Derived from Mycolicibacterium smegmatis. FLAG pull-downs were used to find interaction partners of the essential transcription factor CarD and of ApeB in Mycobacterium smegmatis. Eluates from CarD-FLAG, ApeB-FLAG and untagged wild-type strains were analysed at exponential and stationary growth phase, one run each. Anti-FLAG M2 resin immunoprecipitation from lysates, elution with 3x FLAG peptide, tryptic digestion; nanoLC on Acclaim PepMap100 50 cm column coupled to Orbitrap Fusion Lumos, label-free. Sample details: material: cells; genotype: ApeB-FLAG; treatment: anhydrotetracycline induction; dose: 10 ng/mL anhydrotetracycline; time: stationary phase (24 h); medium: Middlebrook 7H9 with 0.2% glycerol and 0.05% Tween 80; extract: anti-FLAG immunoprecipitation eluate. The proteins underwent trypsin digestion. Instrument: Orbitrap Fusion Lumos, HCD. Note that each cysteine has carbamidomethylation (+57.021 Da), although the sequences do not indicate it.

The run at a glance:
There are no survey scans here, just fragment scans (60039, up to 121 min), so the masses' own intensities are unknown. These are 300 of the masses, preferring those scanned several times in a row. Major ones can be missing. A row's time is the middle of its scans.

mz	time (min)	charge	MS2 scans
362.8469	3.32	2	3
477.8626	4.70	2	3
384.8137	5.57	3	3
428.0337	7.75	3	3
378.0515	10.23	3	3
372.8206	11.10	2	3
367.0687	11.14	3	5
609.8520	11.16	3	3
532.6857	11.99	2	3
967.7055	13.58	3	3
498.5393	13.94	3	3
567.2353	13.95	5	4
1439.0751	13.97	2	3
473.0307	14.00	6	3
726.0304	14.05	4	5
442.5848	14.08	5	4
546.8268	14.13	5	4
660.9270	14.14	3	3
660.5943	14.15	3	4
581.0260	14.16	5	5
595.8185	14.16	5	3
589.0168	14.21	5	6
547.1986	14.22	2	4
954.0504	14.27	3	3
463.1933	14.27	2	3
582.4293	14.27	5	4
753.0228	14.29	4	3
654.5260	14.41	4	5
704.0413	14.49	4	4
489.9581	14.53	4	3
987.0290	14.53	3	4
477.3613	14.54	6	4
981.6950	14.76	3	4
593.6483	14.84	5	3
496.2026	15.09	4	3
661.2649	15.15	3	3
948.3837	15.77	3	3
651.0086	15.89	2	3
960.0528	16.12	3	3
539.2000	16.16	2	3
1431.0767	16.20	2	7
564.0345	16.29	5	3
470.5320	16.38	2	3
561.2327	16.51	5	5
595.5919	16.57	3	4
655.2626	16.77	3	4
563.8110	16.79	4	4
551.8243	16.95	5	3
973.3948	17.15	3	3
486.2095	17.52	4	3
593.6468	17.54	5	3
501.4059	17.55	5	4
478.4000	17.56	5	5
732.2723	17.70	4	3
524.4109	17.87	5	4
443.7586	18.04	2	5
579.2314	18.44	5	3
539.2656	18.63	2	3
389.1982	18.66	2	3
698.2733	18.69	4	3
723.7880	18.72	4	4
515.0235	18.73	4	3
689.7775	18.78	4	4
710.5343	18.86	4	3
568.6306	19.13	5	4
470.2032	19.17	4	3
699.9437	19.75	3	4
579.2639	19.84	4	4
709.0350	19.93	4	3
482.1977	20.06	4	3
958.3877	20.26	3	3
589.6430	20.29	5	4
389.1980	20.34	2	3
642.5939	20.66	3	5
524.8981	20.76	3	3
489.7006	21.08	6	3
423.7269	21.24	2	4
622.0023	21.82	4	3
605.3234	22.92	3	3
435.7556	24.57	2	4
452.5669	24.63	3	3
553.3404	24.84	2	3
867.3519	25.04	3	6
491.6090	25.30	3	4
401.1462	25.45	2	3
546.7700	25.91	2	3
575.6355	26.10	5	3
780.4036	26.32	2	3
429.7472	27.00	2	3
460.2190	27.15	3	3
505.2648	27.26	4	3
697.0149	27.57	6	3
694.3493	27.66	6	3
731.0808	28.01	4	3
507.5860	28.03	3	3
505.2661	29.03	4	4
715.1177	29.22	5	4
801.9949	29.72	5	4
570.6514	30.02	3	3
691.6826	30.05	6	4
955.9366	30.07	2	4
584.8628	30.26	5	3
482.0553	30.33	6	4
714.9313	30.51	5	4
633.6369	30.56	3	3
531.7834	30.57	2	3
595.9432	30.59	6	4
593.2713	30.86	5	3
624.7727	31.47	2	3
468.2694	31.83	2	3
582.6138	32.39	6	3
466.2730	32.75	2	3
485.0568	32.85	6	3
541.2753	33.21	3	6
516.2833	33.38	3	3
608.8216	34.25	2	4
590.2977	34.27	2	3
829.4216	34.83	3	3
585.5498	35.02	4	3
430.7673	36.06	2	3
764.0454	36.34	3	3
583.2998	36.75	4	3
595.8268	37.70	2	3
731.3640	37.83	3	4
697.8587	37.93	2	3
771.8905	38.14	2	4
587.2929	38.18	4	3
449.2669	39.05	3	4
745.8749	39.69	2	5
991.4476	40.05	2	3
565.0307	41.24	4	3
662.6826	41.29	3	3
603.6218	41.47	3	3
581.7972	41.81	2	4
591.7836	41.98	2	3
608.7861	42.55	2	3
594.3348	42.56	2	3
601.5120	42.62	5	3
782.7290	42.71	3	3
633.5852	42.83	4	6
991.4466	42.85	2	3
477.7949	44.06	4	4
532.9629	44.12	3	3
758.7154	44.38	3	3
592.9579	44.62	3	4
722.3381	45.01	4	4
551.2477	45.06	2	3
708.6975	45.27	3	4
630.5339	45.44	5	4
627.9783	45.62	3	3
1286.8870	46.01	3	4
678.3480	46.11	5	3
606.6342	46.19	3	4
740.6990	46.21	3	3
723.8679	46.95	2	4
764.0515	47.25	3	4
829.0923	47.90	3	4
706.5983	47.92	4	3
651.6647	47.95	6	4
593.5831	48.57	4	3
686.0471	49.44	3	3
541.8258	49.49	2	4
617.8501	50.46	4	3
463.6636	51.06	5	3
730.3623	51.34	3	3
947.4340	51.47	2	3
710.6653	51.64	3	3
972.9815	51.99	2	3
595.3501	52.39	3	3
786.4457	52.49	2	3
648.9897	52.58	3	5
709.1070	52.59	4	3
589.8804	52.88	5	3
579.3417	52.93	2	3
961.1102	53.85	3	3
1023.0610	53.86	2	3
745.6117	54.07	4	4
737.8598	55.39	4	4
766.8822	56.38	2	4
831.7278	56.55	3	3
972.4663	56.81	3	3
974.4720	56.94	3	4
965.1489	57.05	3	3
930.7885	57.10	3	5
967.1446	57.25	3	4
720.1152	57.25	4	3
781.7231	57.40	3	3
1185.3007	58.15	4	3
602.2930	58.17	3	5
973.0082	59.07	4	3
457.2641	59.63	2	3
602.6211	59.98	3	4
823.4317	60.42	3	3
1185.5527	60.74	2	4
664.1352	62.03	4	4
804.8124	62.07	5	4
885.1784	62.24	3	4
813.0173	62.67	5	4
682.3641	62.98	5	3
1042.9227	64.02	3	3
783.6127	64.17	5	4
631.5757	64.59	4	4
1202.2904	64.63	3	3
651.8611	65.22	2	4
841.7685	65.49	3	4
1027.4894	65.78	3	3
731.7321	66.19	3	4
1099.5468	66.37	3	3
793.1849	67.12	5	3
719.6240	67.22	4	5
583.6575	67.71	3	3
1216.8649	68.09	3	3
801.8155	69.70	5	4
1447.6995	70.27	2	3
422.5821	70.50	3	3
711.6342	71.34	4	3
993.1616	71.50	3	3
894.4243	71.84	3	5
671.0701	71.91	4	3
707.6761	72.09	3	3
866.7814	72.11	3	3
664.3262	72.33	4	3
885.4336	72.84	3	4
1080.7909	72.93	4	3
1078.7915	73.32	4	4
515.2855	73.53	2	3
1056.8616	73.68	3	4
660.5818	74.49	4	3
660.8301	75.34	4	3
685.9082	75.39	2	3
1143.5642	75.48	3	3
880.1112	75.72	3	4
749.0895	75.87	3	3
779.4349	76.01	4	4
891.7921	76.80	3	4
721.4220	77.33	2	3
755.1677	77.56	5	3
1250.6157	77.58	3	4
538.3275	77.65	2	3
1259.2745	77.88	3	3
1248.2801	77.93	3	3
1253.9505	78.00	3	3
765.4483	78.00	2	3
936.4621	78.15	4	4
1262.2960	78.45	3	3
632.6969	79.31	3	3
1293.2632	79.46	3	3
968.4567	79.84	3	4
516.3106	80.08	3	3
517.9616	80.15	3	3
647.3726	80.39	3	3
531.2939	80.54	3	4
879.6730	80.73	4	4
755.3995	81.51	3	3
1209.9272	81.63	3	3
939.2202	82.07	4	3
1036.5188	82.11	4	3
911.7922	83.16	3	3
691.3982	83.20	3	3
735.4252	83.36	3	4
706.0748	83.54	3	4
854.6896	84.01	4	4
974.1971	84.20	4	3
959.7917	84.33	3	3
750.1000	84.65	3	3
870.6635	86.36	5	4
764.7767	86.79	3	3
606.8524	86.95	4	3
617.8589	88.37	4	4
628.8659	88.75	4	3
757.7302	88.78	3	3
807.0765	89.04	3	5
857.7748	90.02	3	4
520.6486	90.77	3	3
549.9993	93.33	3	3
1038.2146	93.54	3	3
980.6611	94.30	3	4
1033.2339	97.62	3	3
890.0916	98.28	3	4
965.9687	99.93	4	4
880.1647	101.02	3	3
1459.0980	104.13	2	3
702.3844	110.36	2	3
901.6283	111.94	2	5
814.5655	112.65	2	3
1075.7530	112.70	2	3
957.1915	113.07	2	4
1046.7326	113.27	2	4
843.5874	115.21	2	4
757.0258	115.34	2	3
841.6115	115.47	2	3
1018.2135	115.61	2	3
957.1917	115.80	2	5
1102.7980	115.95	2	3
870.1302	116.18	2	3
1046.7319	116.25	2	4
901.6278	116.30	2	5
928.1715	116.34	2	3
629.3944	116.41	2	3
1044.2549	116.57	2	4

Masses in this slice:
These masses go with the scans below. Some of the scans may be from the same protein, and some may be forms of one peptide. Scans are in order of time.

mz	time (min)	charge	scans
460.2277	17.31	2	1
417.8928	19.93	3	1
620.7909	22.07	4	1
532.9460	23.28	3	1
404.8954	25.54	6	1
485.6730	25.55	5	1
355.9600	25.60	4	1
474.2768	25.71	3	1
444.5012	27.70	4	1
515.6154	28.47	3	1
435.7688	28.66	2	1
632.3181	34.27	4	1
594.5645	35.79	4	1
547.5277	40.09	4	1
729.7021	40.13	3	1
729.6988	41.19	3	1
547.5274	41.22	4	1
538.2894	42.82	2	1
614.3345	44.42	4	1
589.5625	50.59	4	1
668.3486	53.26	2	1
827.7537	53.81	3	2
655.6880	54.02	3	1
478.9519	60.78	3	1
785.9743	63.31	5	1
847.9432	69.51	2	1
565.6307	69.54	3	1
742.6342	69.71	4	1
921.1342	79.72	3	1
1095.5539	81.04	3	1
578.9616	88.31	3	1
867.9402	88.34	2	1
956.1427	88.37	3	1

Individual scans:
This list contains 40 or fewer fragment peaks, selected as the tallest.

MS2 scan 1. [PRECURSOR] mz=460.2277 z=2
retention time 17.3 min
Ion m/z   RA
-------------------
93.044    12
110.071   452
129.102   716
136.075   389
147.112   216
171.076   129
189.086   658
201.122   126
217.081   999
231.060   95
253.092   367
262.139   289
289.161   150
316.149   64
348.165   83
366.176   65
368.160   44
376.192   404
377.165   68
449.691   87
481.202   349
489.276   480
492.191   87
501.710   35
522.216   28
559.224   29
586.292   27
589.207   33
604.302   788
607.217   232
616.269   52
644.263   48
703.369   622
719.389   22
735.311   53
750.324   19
Assigned peaks:
y3	289.161
y4	376.192
y5	489.276
y6	604.302
y7	703.369
b2	217.081
b3	316.149
y6-H2O	586.292
a2	189.086
internal LS	201.122
Assignment: SEVDLSGGR 99%

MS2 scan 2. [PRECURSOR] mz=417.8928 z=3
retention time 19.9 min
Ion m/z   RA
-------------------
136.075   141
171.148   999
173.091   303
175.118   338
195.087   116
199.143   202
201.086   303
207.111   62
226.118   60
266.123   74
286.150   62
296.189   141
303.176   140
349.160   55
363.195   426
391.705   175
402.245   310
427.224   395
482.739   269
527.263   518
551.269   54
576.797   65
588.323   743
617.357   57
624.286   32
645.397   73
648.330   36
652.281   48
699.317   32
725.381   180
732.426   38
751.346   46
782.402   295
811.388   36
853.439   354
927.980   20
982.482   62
Assigned peaks:
y1	175.118
y2	303.176
y3	402.245
y4	588.323
y5	725.381
y5++	363.195
y6	782.402
y6++	391.705
y7	853.439
y7++	427.224
y8	982.482
y9++	527.263
y10++	576.797
b2	199.143
y2-NH3	286.150
y8-H2O++	482.739
a2	171.148
internal AE-CO	173.091
internal GH	195.087
internal AE	201.086
internal AGH	266.123
internal HWVQ	551.269
Assignment: VVAEAGHWVQR 99%

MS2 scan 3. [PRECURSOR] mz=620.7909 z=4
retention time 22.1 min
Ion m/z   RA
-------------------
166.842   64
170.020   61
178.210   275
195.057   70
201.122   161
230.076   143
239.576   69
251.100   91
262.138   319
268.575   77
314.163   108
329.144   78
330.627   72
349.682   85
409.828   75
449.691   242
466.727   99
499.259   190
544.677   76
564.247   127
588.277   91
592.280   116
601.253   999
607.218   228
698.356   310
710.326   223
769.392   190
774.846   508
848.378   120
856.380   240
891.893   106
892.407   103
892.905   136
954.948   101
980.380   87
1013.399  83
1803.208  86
Assigned peaks:
y4	499.259
y5++	314.163
y6	698.356
y6++	349.682
y7	769.392
y8++	466.727
y16++	954.948
y20++++	592.280
b2	230.076
b3	329.144
b12++	710.326
b13++	774.846
b14++	856.380
b15++	891.893
Assignment: NDVDKFTRAEQDEYAAQSHQK 90%

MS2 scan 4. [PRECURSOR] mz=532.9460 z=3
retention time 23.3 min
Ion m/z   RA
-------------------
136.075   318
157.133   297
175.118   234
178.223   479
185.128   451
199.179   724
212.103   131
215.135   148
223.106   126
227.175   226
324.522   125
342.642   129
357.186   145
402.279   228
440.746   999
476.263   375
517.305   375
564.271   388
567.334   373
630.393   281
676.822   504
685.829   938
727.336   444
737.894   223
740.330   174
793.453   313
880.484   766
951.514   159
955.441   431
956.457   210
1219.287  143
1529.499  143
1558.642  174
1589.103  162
Assigned peaks:
y1	175.118
y5	564.271
y6	727.336
y8	955.441
y12++	685.829
b2	227.175
y12-H2O++	676.822
a2	199.179
imm. Y	136.075
Assignment: LIEASKDLYSSNTR 90%
Probable co-eluting peptide: LASYLDKVR (2+), giving b2 185.128, y3 402.279, y4 517.305, y5 630.393, y6 793.453, y7 880.484

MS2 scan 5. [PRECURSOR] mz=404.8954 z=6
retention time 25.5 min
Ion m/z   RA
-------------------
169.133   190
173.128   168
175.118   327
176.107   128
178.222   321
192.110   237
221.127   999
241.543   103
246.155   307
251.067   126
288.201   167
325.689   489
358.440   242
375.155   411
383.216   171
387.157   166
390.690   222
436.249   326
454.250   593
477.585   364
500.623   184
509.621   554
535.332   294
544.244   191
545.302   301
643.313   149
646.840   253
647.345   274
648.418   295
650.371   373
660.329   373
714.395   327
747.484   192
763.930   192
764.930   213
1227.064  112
Assigned peaks:
y1	175.118
y2	246.155
y3	383.216
y3++	192.110
y4	454.250
y6	650.371
y6++	325.689
y13++	646.840
a2	221.127
internal PRPAL	535.332
internal PRPALI	648.418
y13++ M+1	647.345
Assignment: TFPRPALIVHGGRDTGVPVAHAR 90%

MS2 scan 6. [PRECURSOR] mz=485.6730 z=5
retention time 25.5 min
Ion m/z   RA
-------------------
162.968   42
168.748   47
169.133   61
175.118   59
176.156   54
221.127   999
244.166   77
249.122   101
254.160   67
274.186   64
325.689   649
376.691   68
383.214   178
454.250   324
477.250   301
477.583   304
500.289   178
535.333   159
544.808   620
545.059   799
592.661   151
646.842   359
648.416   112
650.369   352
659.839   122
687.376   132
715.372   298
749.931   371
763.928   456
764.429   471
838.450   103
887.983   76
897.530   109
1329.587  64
The same neutral mass as scan 5, at another charge and at about the same time. The peaks in common include scan 5's y1, y3, y4, y6, y6++ and y13++.
Assigned peaks:
y1	175.118
y3	383.214
y4	454.250
y6	650.369
y6++	325.689
y13++	646.842
y14++	715.372
y14+++	477.250
b2	249.122
b16++	838.450
b17++	887.983
a2	221.127
internal PR	254.160
internal PRPAL	535.333
internal PRPALI	648.416
y14+++ M+1	477.583
Assignment: TFPRPALIVHGGRDTGVPVAHAR 90%

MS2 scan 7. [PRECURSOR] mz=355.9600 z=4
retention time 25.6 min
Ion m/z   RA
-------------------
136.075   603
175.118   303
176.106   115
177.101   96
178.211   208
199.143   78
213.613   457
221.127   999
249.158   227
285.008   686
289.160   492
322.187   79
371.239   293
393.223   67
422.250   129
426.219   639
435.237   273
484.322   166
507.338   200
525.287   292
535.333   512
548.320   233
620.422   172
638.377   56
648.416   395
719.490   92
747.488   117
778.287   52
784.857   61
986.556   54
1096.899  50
Assigned peaks:
y1	175.118
y3	289.160
y4	426.219
y4++	213.613
y5	525.287
y6	638.377
a2	221.127
internal PRPA	422.250
internal PRPAL	535.333
internal PRPALI	648.416
Assignment: TFPRPALIVHGGR 90%

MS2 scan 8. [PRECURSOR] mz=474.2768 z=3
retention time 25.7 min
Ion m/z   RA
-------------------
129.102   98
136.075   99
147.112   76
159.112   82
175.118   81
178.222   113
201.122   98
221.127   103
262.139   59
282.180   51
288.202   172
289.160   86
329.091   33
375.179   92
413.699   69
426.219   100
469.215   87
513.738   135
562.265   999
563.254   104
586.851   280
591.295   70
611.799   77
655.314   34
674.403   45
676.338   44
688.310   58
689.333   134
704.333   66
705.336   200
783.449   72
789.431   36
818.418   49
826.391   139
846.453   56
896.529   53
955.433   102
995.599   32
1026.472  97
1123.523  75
The same neutral mass as scan 7, at another charge and at about the same time. Recurring here: that scan's y1, y3 and y4.
Assigned peaks:
y1	175.118
y3	289.160
y4	426.219
y11++	586.851
b7	783.449
b8	896.529
b9	995.599
a2	221.127
Assignment: TFPRPALIVHGGR 99%
Probable co-eluting peptide: ISVPAEHEQWAR (3+), giving b2 201.122, y5 689.333, y6 826.391, y7 955.433, y8 1026.472, y9 1123.523

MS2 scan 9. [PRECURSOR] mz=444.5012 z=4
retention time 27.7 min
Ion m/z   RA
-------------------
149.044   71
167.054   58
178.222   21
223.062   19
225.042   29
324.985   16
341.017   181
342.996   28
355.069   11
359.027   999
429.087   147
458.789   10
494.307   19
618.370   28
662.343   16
Assigned peaks:
y5	618.370
y8++	458.789
y9++	494.307
Assignment: ANTTAESLAGLKPAFRK 60%

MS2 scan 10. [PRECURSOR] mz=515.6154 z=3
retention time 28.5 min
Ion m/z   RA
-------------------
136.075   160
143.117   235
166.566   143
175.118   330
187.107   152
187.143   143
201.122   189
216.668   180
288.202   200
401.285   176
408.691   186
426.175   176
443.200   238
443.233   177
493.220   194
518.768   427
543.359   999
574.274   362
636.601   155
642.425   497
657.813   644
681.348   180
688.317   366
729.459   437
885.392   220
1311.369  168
Assigned peaks:
y1	175.118
y2	288.202
y3	401.285
y5	543.359
y6	642.425
y7	729.459
b4	443.233
b5	574.274
b6	688.317
b7++	408.691
b8-H2O	885.392
b8-H2O++	443.200
internal SV	187.107
Assignment: NRTAMNQSVAAIIR 99%

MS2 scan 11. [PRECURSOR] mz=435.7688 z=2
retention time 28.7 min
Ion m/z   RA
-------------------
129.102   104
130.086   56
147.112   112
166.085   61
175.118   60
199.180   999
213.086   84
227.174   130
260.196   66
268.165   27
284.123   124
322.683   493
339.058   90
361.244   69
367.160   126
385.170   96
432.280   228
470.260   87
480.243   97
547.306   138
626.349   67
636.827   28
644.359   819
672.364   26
Assigned peaks:
y1	147.112
y2	260.196
y3	361.244
y4	432.280
y5	547.306
y6	644.359
y6++	322.683
b2	227.174
y1-H2O	129.102
y1-NH3	130.086
y6-H2O	626.349
a2	199.180
internal PD	213.086
internal PDA	284.123
internal PDAT	385.170
Assignment: LIPDATLK 99%

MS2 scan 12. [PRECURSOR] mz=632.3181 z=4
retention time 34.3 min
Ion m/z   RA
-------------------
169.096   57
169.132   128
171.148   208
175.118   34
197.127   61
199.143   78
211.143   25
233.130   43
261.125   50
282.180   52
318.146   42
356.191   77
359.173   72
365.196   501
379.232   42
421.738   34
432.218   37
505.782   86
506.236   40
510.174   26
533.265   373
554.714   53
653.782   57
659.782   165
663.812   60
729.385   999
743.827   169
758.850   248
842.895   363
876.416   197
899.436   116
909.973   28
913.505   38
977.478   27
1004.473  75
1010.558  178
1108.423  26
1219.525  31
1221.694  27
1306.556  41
Assigned peaks:
y1	175.118
y3	432.218
y4	533.265
y6	729.385
y6++	365.196
y7++	421.738
y8	913.505
y9	1010.558
y9++	505.782
y17++	909.973
b2	199.143
b3	359.173
b11	1219.525
b12	1306.556
b12++	653.782
b14++	758.850
b14+++	506.236
b16++	842.895
b17++	899.436
y6-H2O++	356.191
a2	171.148
internal PA	169.096
internal PV-CO	169.132
internal PV	197.127
internal PL	211.143
internal LPA	282.180
internal PLPA	379.232
internal CPDH	510.174
Assignment: VVCPDHPGYGHSPLPALPVTQER 99%

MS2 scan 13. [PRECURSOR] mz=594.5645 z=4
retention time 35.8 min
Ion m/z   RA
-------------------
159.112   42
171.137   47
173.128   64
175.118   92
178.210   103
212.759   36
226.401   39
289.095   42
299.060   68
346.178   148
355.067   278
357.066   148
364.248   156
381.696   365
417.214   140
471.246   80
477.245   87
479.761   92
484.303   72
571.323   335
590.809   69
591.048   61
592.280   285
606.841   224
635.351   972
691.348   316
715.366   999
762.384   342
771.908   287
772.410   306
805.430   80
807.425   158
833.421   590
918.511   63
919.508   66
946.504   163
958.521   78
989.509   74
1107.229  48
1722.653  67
Assigned peaks:
y1	175.118
y6++	364.248
y11++	571.323
y12++	606.841
y13++	635.351
y14++	715.366
y14+++	477.245
y15++	771.908
y16++	807.425
b6	592.280
b7	691.348
b7++	346.178
b8	762.384
b8++	381.696
b9	833.421
b9++	417.214
b10	946.504
a9	805.430
a10	918.511
internal CGA	289.095
y15++ M+1	772.410
a10 M+1	919.508
Assignment: RGSGYAVAALCGAGGQGDALVLRR 90%

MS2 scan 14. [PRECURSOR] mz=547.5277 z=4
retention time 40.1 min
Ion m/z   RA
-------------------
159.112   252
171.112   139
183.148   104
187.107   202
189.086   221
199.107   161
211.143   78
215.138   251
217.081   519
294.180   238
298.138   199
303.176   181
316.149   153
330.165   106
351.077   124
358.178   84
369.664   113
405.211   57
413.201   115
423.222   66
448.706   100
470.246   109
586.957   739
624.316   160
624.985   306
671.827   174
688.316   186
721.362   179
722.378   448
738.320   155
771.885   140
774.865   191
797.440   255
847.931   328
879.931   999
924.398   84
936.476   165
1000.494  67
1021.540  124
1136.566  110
Assigned peaks:
y2	294.180
y3	423.222
y6	722.378
y8	1021.540
y9	1136.566
y12++	774.865
y14++	879.931
y14+++	586.957
y15++	936.476
b2	187.107
b3	316.149
y3-H2O	405.211
y14-CH4SO++	847.931
b3-H2O	298.138
a2	159.112
internal LP-CO	183.148
internal SE-CO	189.086
internal LP	211.143
internal SE	217.081
internal SEL	330.165
internal PIM[+15.9949]	358.178
internal PIM[+15.9949]HQD	738.320
Assignment: VSELPIM[+15.9949]HQDWLNGKEFK 95%

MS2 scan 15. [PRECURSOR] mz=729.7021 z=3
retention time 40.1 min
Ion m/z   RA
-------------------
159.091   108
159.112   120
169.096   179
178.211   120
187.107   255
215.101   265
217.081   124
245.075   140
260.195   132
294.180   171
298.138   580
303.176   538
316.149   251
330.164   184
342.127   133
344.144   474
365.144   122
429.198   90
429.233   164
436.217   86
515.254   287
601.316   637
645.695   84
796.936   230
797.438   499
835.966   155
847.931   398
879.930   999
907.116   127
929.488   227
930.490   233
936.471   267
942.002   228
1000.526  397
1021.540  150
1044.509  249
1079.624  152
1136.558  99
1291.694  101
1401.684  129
The same neutral mass as scan 14, in a different charge state and at about the same time. Shared peaks include that scan's b2, b3, y2, y8, y9, y14++ and y15++.
Assigned peaks:
y2	294.180
y8	1021.540
y9	1136.558
y11	1401.684
y14++	879.930
y15++	936.471
y17++	1044.509
b2	187.107
b3	316.149
b4	429.233
y14-CH4SO++	847.931
b2-H2O	169.096
b3-H2O	298.138
a2	159.112
internal SEL	330.164
imm. W	159.091
Assignment: VSELPIM[+15.9949]HQDWLNGKEFK 85%

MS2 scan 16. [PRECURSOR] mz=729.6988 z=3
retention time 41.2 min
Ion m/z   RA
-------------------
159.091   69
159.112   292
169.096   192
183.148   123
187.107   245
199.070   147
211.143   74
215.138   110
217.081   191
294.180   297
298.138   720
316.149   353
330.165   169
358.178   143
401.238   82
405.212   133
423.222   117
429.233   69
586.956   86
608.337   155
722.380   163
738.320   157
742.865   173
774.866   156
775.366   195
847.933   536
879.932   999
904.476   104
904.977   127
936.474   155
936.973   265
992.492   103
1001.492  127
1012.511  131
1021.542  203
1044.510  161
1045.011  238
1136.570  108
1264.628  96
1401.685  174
The same neutral mass as scan 14, at another charge. The peaks in common include that scan's y2, y3, y6, y8, y9, y12++, y14++ and y15++.
Assigned peaks:
y2	294.180
y3	423.222
y5	608.337
y6	722.380
y8	1021.542
y9	1136.570
y10	1264.628
y11	1401.685
y12++	774.866
y14++	879.932
y15++	936.474
y17++	1044.510
b2	187.107
b3	316.149
b4	429.233
y3-H2O	405.212
y12-CH4SO++	742.865
y14-CH4SO++	847.933
y15-CH4SO++	904.476
y17-CH4SO++	1012.511
b2-H2O	169.096
b3-H2O	298.138
a2	159.112
a4	401.238
internal LP-CO	183.148
internal SE-H2O	199.070
internal LP	211.143
internal SE	217.081
internal SEL	330.165
internal PIM[+15.9949]	358.178
internal PIM[+15.9949]HQD	738.320
imm. W	159.091
y12++ M+1	775.366
y15-CH4SO++ M+1	904.977
y15++ M+1	936.973
y17++ M+1	1045.011
Assignment: VSELPIM[+15.9949]HQDWLNGKEFK 98%

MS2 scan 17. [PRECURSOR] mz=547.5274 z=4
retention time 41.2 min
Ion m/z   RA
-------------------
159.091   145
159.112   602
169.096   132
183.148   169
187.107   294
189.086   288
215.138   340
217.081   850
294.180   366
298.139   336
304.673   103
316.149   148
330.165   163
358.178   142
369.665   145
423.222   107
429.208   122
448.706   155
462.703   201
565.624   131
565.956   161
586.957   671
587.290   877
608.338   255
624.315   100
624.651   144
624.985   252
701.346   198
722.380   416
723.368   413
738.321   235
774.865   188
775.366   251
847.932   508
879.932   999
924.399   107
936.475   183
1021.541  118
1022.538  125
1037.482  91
Same precursor as scan 14. Shared peaks include scan 14's y2, y3, y6, y8, y12++, y14++, y14+++ and y15++.
Assigned peaks:
y2	294.180
y3	423.222
y5	608.338
y5++	304.673
y6	722.380
y8	1021.541
y11++	701.346
y12++	774.865
y14++	879.932
y14+++	586.957
y15++	936.475
y15+++	624.651
b2	187.107
b3	316.149
y14-CH4SO++	847.932
b2-H2O	169.096
b3-H2O	298.139
a2	159.112
internal SE-CO	189.086
internal SE	217.081
internal SEL	330.165
internal PIM[+15.9949]	358.178
internal NGKE	429.208
internal PIM[+15.9949]HQD	738.321
imm. W	159.091
y14+++ M+1	587.290
y15+++ M+1	624.985
y12++ M+1	775.366
y8 M+1	1022.538
Assignment: VSELPIM[+15.9949]HQDWLNGKEFK 98%

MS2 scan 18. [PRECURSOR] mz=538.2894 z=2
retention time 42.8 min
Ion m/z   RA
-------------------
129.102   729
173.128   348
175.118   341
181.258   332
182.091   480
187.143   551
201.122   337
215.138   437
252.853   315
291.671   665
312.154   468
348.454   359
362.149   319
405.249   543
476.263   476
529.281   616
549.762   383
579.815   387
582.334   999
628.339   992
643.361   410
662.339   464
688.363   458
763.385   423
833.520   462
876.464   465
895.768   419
Assigned peaks:
y1	175.118
y4	476.263
y5	662.339
y6	763.385
y7	876.464
b2-H2O	182.091
precursor-H2O++	529.281
Assignment: QALTWAMVR 99%

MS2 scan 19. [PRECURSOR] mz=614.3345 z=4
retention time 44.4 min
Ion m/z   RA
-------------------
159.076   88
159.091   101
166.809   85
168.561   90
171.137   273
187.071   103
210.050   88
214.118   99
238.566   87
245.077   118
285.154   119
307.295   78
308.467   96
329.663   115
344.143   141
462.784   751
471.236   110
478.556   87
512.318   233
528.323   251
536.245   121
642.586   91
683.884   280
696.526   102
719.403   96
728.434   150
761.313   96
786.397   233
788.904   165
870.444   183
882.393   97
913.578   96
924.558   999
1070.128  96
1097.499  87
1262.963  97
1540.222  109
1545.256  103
Assigned peaks:
y4	528.323
y6	728.434
y8	924.558
y8++	462.784
y9++	512.318
y12++	683.884
y13++	719.403
b3	214.118
b4	285.154
b5	471.236
b9	870.444
internal AD-CO	159.076
internal AD	187.071
internal DE	245.077
internal DEV	344.143
imm. W	159.091
Assignment: AAAAWKDGVFADEVVPVSIPQRK 90%

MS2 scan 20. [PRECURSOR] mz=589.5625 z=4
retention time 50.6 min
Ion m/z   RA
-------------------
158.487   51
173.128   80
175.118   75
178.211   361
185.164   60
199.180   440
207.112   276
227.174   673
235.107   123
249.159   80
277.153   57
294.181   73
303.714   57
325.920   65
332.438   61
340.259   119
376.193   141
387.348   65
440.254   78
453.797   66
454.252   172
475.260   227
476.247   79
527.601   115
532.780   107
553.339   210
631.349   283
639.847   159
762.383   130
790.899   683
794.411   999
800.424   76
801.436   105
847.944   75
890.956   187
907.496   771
Assigned peaks:
y1	175.118
y9++	532.780
y11++	639.847
y14++	762.383
y15++	790.899
y15+++	527.601
y17++	890.956
b2	235.107
a2	207.112
Assignment: YAIGGLSLGGGMTIGHVLDRPDR 90%

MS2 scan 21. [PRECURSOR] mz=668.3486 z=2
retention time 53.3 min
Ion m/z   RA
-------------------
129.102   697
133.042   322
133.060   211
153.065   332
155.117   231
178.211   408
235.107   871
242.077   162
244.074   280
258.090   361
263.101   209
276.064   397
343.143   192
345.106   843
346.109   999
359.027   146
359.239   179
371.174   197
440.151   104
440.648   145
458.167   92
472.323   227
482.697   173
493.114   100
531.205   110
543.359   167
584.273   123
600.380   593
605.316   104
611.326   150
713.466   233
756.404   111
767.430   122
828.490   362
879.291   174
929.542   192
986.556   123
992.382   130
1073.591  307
Assigned peaks:
y3	359.239
y4	472.323
y5	543.359
y6	600.380
y7	713.466
y8	828.490
y9	929.542
y10	986.556
y11	1073.591
b2	263.101
a2	235.107
Assignment: DFSGTDLGAIAIR 99%

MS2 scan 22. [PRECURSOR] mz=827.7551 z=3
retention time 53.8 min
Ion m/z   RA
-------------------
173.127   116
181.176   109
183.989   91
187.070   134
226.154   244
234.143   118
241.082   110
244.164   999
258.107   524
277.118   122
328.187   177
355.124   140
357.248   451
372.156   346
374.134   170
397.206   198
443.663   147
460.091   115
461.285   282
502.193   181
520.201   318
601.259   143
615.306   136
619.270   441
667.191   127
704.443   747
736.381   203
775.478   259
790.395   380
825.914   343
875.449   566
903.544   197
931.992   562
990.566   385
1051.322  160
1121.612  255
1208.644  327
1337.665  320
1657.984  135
Assigned peaks:
y2	244.164
y3	357.248
y6	704.443
y7	775.478
y8	903.544
y9	990.566
y10	1121.612
y11	1208.644
y15++	790.395
y16++	825.914
y17++	875.449
y18++	931.992
b3	258.107
b5	520.201
b6	619.270
y2-H2O	226.154
b5-H2O	502.193
b6-H2O	601.259
internal GE	187.070
internal EF	277.118
internal DVI	328.187
internal PHLL	461.285
Assignment: AGEFDVIVAGGQESMSQAPHLLPK 99%

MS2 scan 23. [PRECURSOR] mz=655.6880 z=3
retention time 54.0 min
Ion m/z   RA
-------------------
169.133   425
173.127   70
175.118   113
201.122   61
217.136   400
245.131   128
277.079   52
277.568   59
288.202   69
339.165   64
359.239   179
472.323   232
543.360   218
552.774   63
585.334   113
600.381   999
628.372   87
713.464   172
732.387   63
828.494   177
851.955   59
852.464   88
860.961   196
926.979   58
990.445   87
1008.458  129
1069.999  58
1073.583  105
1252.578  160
Compared with scan 21, the neutral mass is about 629.36 Da heavier. Recurring here: scan 21's y3, y4, y5, y6, y7, y8 and y11.
Assigned peaks:
y1	175.118
y2	288.202
y3	359.239
y4	472.323
y5	543.360
y6	600.381
y7	713.464
y8	828.494
y11	1073.583
y14++	732.387
y17++	860.961
b2	245.131
b12	1252.578
y17-H2O++	851.955
a2	217.136
internal SL-CO	173.127
internal SL	201.122
y17-H2O++ M+1	852.464
Assignment: LMGSLKDFSGTDLGAIAIR 99%

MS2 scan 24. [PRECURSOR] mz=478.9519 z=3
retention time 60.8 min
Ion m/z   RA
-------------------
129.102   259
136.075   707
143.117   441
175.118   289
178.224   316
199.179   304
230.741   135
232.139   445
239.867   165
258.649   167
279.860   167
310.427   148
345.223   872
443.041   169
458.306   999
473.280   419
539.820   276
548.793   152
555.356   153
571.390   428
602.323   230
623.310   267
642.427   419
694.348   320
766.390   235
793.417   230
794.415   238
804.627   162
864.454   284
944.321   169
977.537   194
Assigned peaks:
y1	175.118
y2	232.139
y3	345.223
y4	458.306
y5	571.390
y6	642.427
y10++	539.820
b6	623.310
b7	694.348
b8	793.417
b9	864.454
b10	977.537
a2	143.117
b8 M+1	794.415
Assignment: GLSVHEAVALLLGR 99%

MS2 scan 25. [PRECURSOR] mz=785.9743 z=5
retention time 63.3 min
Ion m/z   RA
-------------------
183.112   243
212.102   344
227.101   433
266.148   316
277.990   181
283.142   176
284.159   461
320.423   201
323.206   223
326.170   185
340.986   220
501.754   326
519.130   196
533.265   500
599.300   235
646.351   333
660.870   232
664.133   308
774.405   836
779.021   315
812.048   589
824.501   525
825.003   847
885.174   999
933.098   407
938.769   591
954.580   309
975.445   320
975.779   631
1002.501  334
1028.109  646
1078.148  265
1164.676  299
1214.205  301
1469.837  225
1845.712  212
Assigned peaks:
y4	533.265
y5	646.351
y7	774.405
y9	1002.501
y9++	501.754
b26+++	975.445
b26+++ M+1	975.779
Assignment: EGYKYGDATLVDHLAYDGLHDVFTDQPMGALTEQR 60%

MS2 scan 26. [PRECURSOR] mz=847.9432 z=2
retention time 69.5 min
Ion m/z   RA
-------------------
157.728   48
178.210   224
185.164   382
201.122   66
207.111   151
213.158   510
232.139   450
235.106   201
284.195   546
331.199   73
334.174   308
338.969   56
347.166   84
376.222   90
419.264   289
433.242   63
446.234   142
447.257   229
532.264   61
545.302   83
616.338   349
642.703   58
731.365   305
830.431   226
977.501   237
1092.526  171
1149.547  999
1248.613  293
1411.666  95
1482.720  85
Assigned peaks:
y2	232.139
y3	347.166
y4	446.234
y5	545.302
y6	616.338
y7	731.365
y8	830.431
y9	977.501
y10	1092.526
y11	1149.547
y12	1248.613
y13	1411.666
y14	1482.720
b2	213.158
b3	284.195
b4	447.257
a2	185.164
a4	419.264
internal AY-CO	207.111
internal AY	235.106
internal VAY	334.174
internal VAYV	433.242
Assignment: LVAYVGDFVDAVVDGR 99%

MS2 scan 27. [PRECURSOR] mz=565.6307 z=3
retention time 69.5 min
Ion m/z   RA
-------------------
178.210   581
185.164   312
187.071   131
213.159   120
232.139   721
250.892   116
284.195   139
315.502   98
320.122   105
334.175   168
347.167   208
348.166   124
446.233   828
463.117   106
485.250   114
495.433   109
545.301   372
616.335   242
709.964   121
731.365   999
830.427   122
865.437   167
The same neutral mass as scan 26, in a different charge state and at about the same time. The peaks in common include that scan's b3, y2, y3, y4, y5, y6, y7 and y8.
Assigned peaks:
y2	232.139
y3	347.167
y4	446.233
y5	545.301
y6	616.335
y7	731.365
y8	830.427
b2	213.159
b3	284.195
b8	865.437
a2	185.164
internal DA	187.071
internal GDF	320.122
internal VAY	334.175
Assignment: LVAYVGDFVDAVVDGR 99%

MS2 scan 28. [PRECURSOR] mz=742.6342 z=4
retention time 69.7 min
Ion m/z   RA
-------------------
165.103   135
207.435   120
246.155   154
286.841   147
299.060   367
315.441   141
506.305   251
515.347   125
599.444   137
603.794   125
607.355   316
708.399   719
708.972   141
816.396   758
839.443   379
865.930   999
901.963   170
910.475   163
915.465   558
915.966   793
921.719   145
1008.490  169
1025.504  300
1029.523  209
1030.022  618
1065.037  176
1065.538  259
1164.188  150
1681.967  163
Assigned peaks:
y2	246.155
y4	506.305
y5	607.355
y6	708.399
y7	839.443
y8	910.475
y9	1025.504
b15++	816.396
b16++	865.930
b17++	915.465
b19++	1029.523
b20++	1065.037
b17++ M+1	915.966
b20++ M+1	1065.538
Assignment: VVAEAGHWVQRDAPDVVLDAMTTFLAR 90%

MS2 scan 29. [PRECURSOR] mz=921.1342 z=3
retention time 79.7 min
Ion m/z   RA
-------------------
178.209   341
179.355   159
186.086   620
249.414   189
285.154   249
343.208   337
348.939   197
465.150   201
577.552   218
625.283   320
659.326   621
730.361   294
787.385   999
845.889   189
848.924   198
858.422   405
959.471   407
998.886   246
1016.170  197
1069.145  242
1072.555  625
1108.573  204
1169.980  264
Assigned peaks:
y3	343.208
y6	659.326
y7	730.361
y8	787.385
y9	858.422
y10	959.471
y11	1072.555
b2	186.086
b3	285.154
Assignment: ANVPASMVEYVIMGQVLTAGAGQMPAR 90%

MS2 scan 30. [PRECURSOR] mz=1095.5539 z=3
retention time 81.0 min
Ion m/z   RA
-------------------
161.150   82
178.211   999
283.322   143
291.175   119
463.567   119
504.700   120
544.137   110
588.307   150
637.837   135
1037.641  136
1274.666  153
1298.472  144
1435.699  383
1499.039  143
Assigned peaks:
y12	1435.699
b10++	588.307
b11	1274.666
b11++	637.837
Assignment: VYRTDDLLQAVYAAAAQPGGFIAFEQWQR 60%

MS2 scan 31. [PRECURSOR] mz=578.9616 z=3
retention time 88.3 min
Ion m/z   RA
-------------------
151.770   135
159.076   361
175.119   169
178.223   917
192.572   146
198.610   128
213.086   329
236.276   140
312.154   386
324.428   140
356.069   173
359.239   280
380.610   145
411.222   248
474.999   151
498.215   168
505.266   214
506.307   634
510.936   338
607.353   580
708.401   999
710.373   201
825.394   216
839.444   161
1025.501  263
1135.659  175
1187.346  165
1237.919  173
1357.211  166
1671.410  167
Against scan 28, this peptide measures about 1232.64 Da lighter. Shared peaks include scan 28's y4, y5, y6, y7 and y9.
Assigned peaks:
y1	175.119
y3	359.239
y4	506.307
y5	607.353
y6	708.401
y7	839.444
y9	1025.501
b5	498.215
b7	710.373
b8	825.394
y7-H2O++	411.222
a2	159.076
internal PD	213.086
internal PDV	312.154
Assignment: DAPDVVLDAMTTFLAR 99%

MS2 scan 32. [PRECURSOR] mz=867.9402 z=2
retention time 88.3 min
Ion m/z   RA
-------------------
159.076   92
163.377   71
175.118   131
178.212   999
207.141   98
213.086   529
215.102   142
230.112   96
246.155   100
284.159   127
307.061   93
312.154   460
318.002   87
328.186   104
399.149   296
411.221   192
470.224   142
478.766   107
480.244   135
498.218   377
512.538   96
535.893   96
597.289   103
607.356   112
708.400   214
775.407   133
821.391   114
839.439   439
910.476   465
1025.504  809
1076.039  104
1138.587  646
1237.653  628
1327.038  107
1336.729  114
Same neutral mass as scan 31, in a different charge state and at about the same time. Shared peaks include that scan's b5, y1, y5, y6, y7 and y9.
Assigned peaks:
y1	175.118
y2	246.155
y5	607.356
y6	708.400
y7	839.439
y8	910.476
y9	1025.504
y10	1138.587
y11	1237.653
y12	1336.729
b4	399.149
b5	498.218
b6	597.289
a2	159.076
a5	470.224
internal PD	213.086
internal DV	215.102
internal PDV	312.154
internal VLD	328.186
internal PDVV	411.221
Assignment: DAPDVVLDAMTTFLAR 99%

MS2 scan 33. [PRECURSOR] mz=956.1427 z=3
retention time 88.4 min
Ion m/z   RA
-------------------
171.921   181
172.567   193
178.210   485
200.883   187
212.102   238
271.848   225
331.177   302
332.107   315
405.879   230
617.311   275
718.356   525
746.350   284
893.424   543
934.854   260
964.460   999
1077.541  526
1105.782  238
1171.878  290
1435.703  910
Assigned peaks:
y4	617.311
y5	746.350
y6	893.424
y7	964.460
y8	1077.541
y12	1435.703
y12++	718.356
b3	332.107
internal PGG	212.102
Assignment: TDDLLQAVYAAAAQPGGFIAFEQWQR 90%

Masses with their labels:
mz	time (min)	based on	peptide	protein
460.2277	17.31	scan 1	SEVDLSGGR	bphD
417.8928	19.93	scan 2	VVAEAGHWVQR	bphD
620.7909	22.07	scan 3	NDVDKFTRAEQDEYAAQSHQK	MSMEG_4920
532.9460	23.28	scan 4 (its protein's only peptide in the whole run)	LIEASKDLYSSNTR	Spermidine/putrescine ABC transporter (I7FLQ2) (rests on one peptide)
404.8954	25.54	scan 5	TFPRPALIVHGGRDTGVPVAHAR	bphD
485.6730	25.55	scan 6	TFPRPALIVHGGRDTGVPVAHAR	bphD
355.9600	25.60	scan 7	TFPRPALIVHGGR	bphD
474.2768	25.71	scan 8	TFPRPALIVHGGR	bphD
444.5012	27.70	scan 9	ANTTAESLAGLKPAFRK (uncertain)	MSMEG_4920, if the peptide is right
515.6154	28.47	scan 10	NRTAMNQSVAAIIR	bphD
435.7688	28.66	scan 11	LIPDATLK	bphD
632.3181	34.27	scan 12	VVCPDHPGYGHSPLPALPVTQER	bphD
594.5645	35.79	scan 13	RGSGYAVAALCGAGGQGDALVLRR	MSMEG_4920
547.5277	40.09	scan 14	VSELPIM[+15.9949]HQDWLNGKEFK	-
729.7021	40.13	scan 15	VSELPIM[+15.9949]HQDWLNGKEFK	-
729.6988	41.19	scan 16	VSELPIM[+15.9949]HQDWLNGKEFK	-
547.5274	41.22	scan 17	VSELPIM[+15.9949]HQDWLNGKEFK	-
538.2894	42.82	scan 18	QALTWAMVR	bphD
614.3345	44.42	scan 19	AAAAWKDGVFADEVVPVSIPQRK	MSMEG_4920
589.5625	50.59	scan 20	YAIGGLSLGGGMTIGHVLDRPDR	bphD
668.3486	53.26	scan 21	DFSGTDLGAIAIR	MSMEG_4920
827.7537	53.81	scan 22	AGEFDVIVAGGQESMSQAPHLLPK	MSMEG_4920
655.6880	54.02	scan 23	LMGSLKDFSGTDLGAIAIR	MSMEG_4920
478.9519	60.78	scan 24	GLSVHEAVALLLGR	gpsA
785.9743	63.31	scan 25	EGYKYGDATLVDHLAYDGLHDVFTDQPMGALTEQR (uncertain)	MSMEG_4920, if the peptide is right
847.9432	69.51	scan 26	LVAYVGDFVDAVVDGR	bphD
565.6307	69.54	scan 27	LVAYVGDFVDAVVDGR	bphD
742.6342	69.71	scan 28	VVAEAGHWVQRDAPDVVLDAMTTFLAR	bphD
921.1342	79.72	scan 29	ANVPASMVEYVIMGQVLTAGAGQMPAR	MSMEG_4920
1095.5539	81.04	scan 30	VYRTDDLLQAVYAAAAQPGGFIAFEQWQR (uncertain)	bphD, if the peptide is right
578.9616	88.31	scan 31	DAPDVVLDAMTTFLAR	bphD
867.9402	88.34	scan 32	DAPDVVLDAMTTFLAR	bphD
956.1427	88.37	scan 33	TDDLLQAVYAAAAQPGGFIAFEQWQR	bphD

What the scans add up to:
- Scans 1, 2, 5, 6, 7, 8, 10, 11, 12, 18, 20, 26, 27, 28, 31, 32 and 33: 13 peptides of Alpha/beta hydrolase fold protein (bphD, I7FBN9). These scans cover residues 4-12, 56-117, 143-151, 165-178, 184-209, 227-249 and 254-288 of its 293 residues. Scan 30 may belong here too.
- Scans 3, 13, 19, 21, 22, 23 and 29: 7 peptides of Probable acetyl-CoA acetyltransferase (MSMEG_4920, A0R1Y7). These scans cover residues 13-31, 37-63, 100-123, 161-204 and 365-388 of its 388 residues. Scans 9 and 25 may belong here too.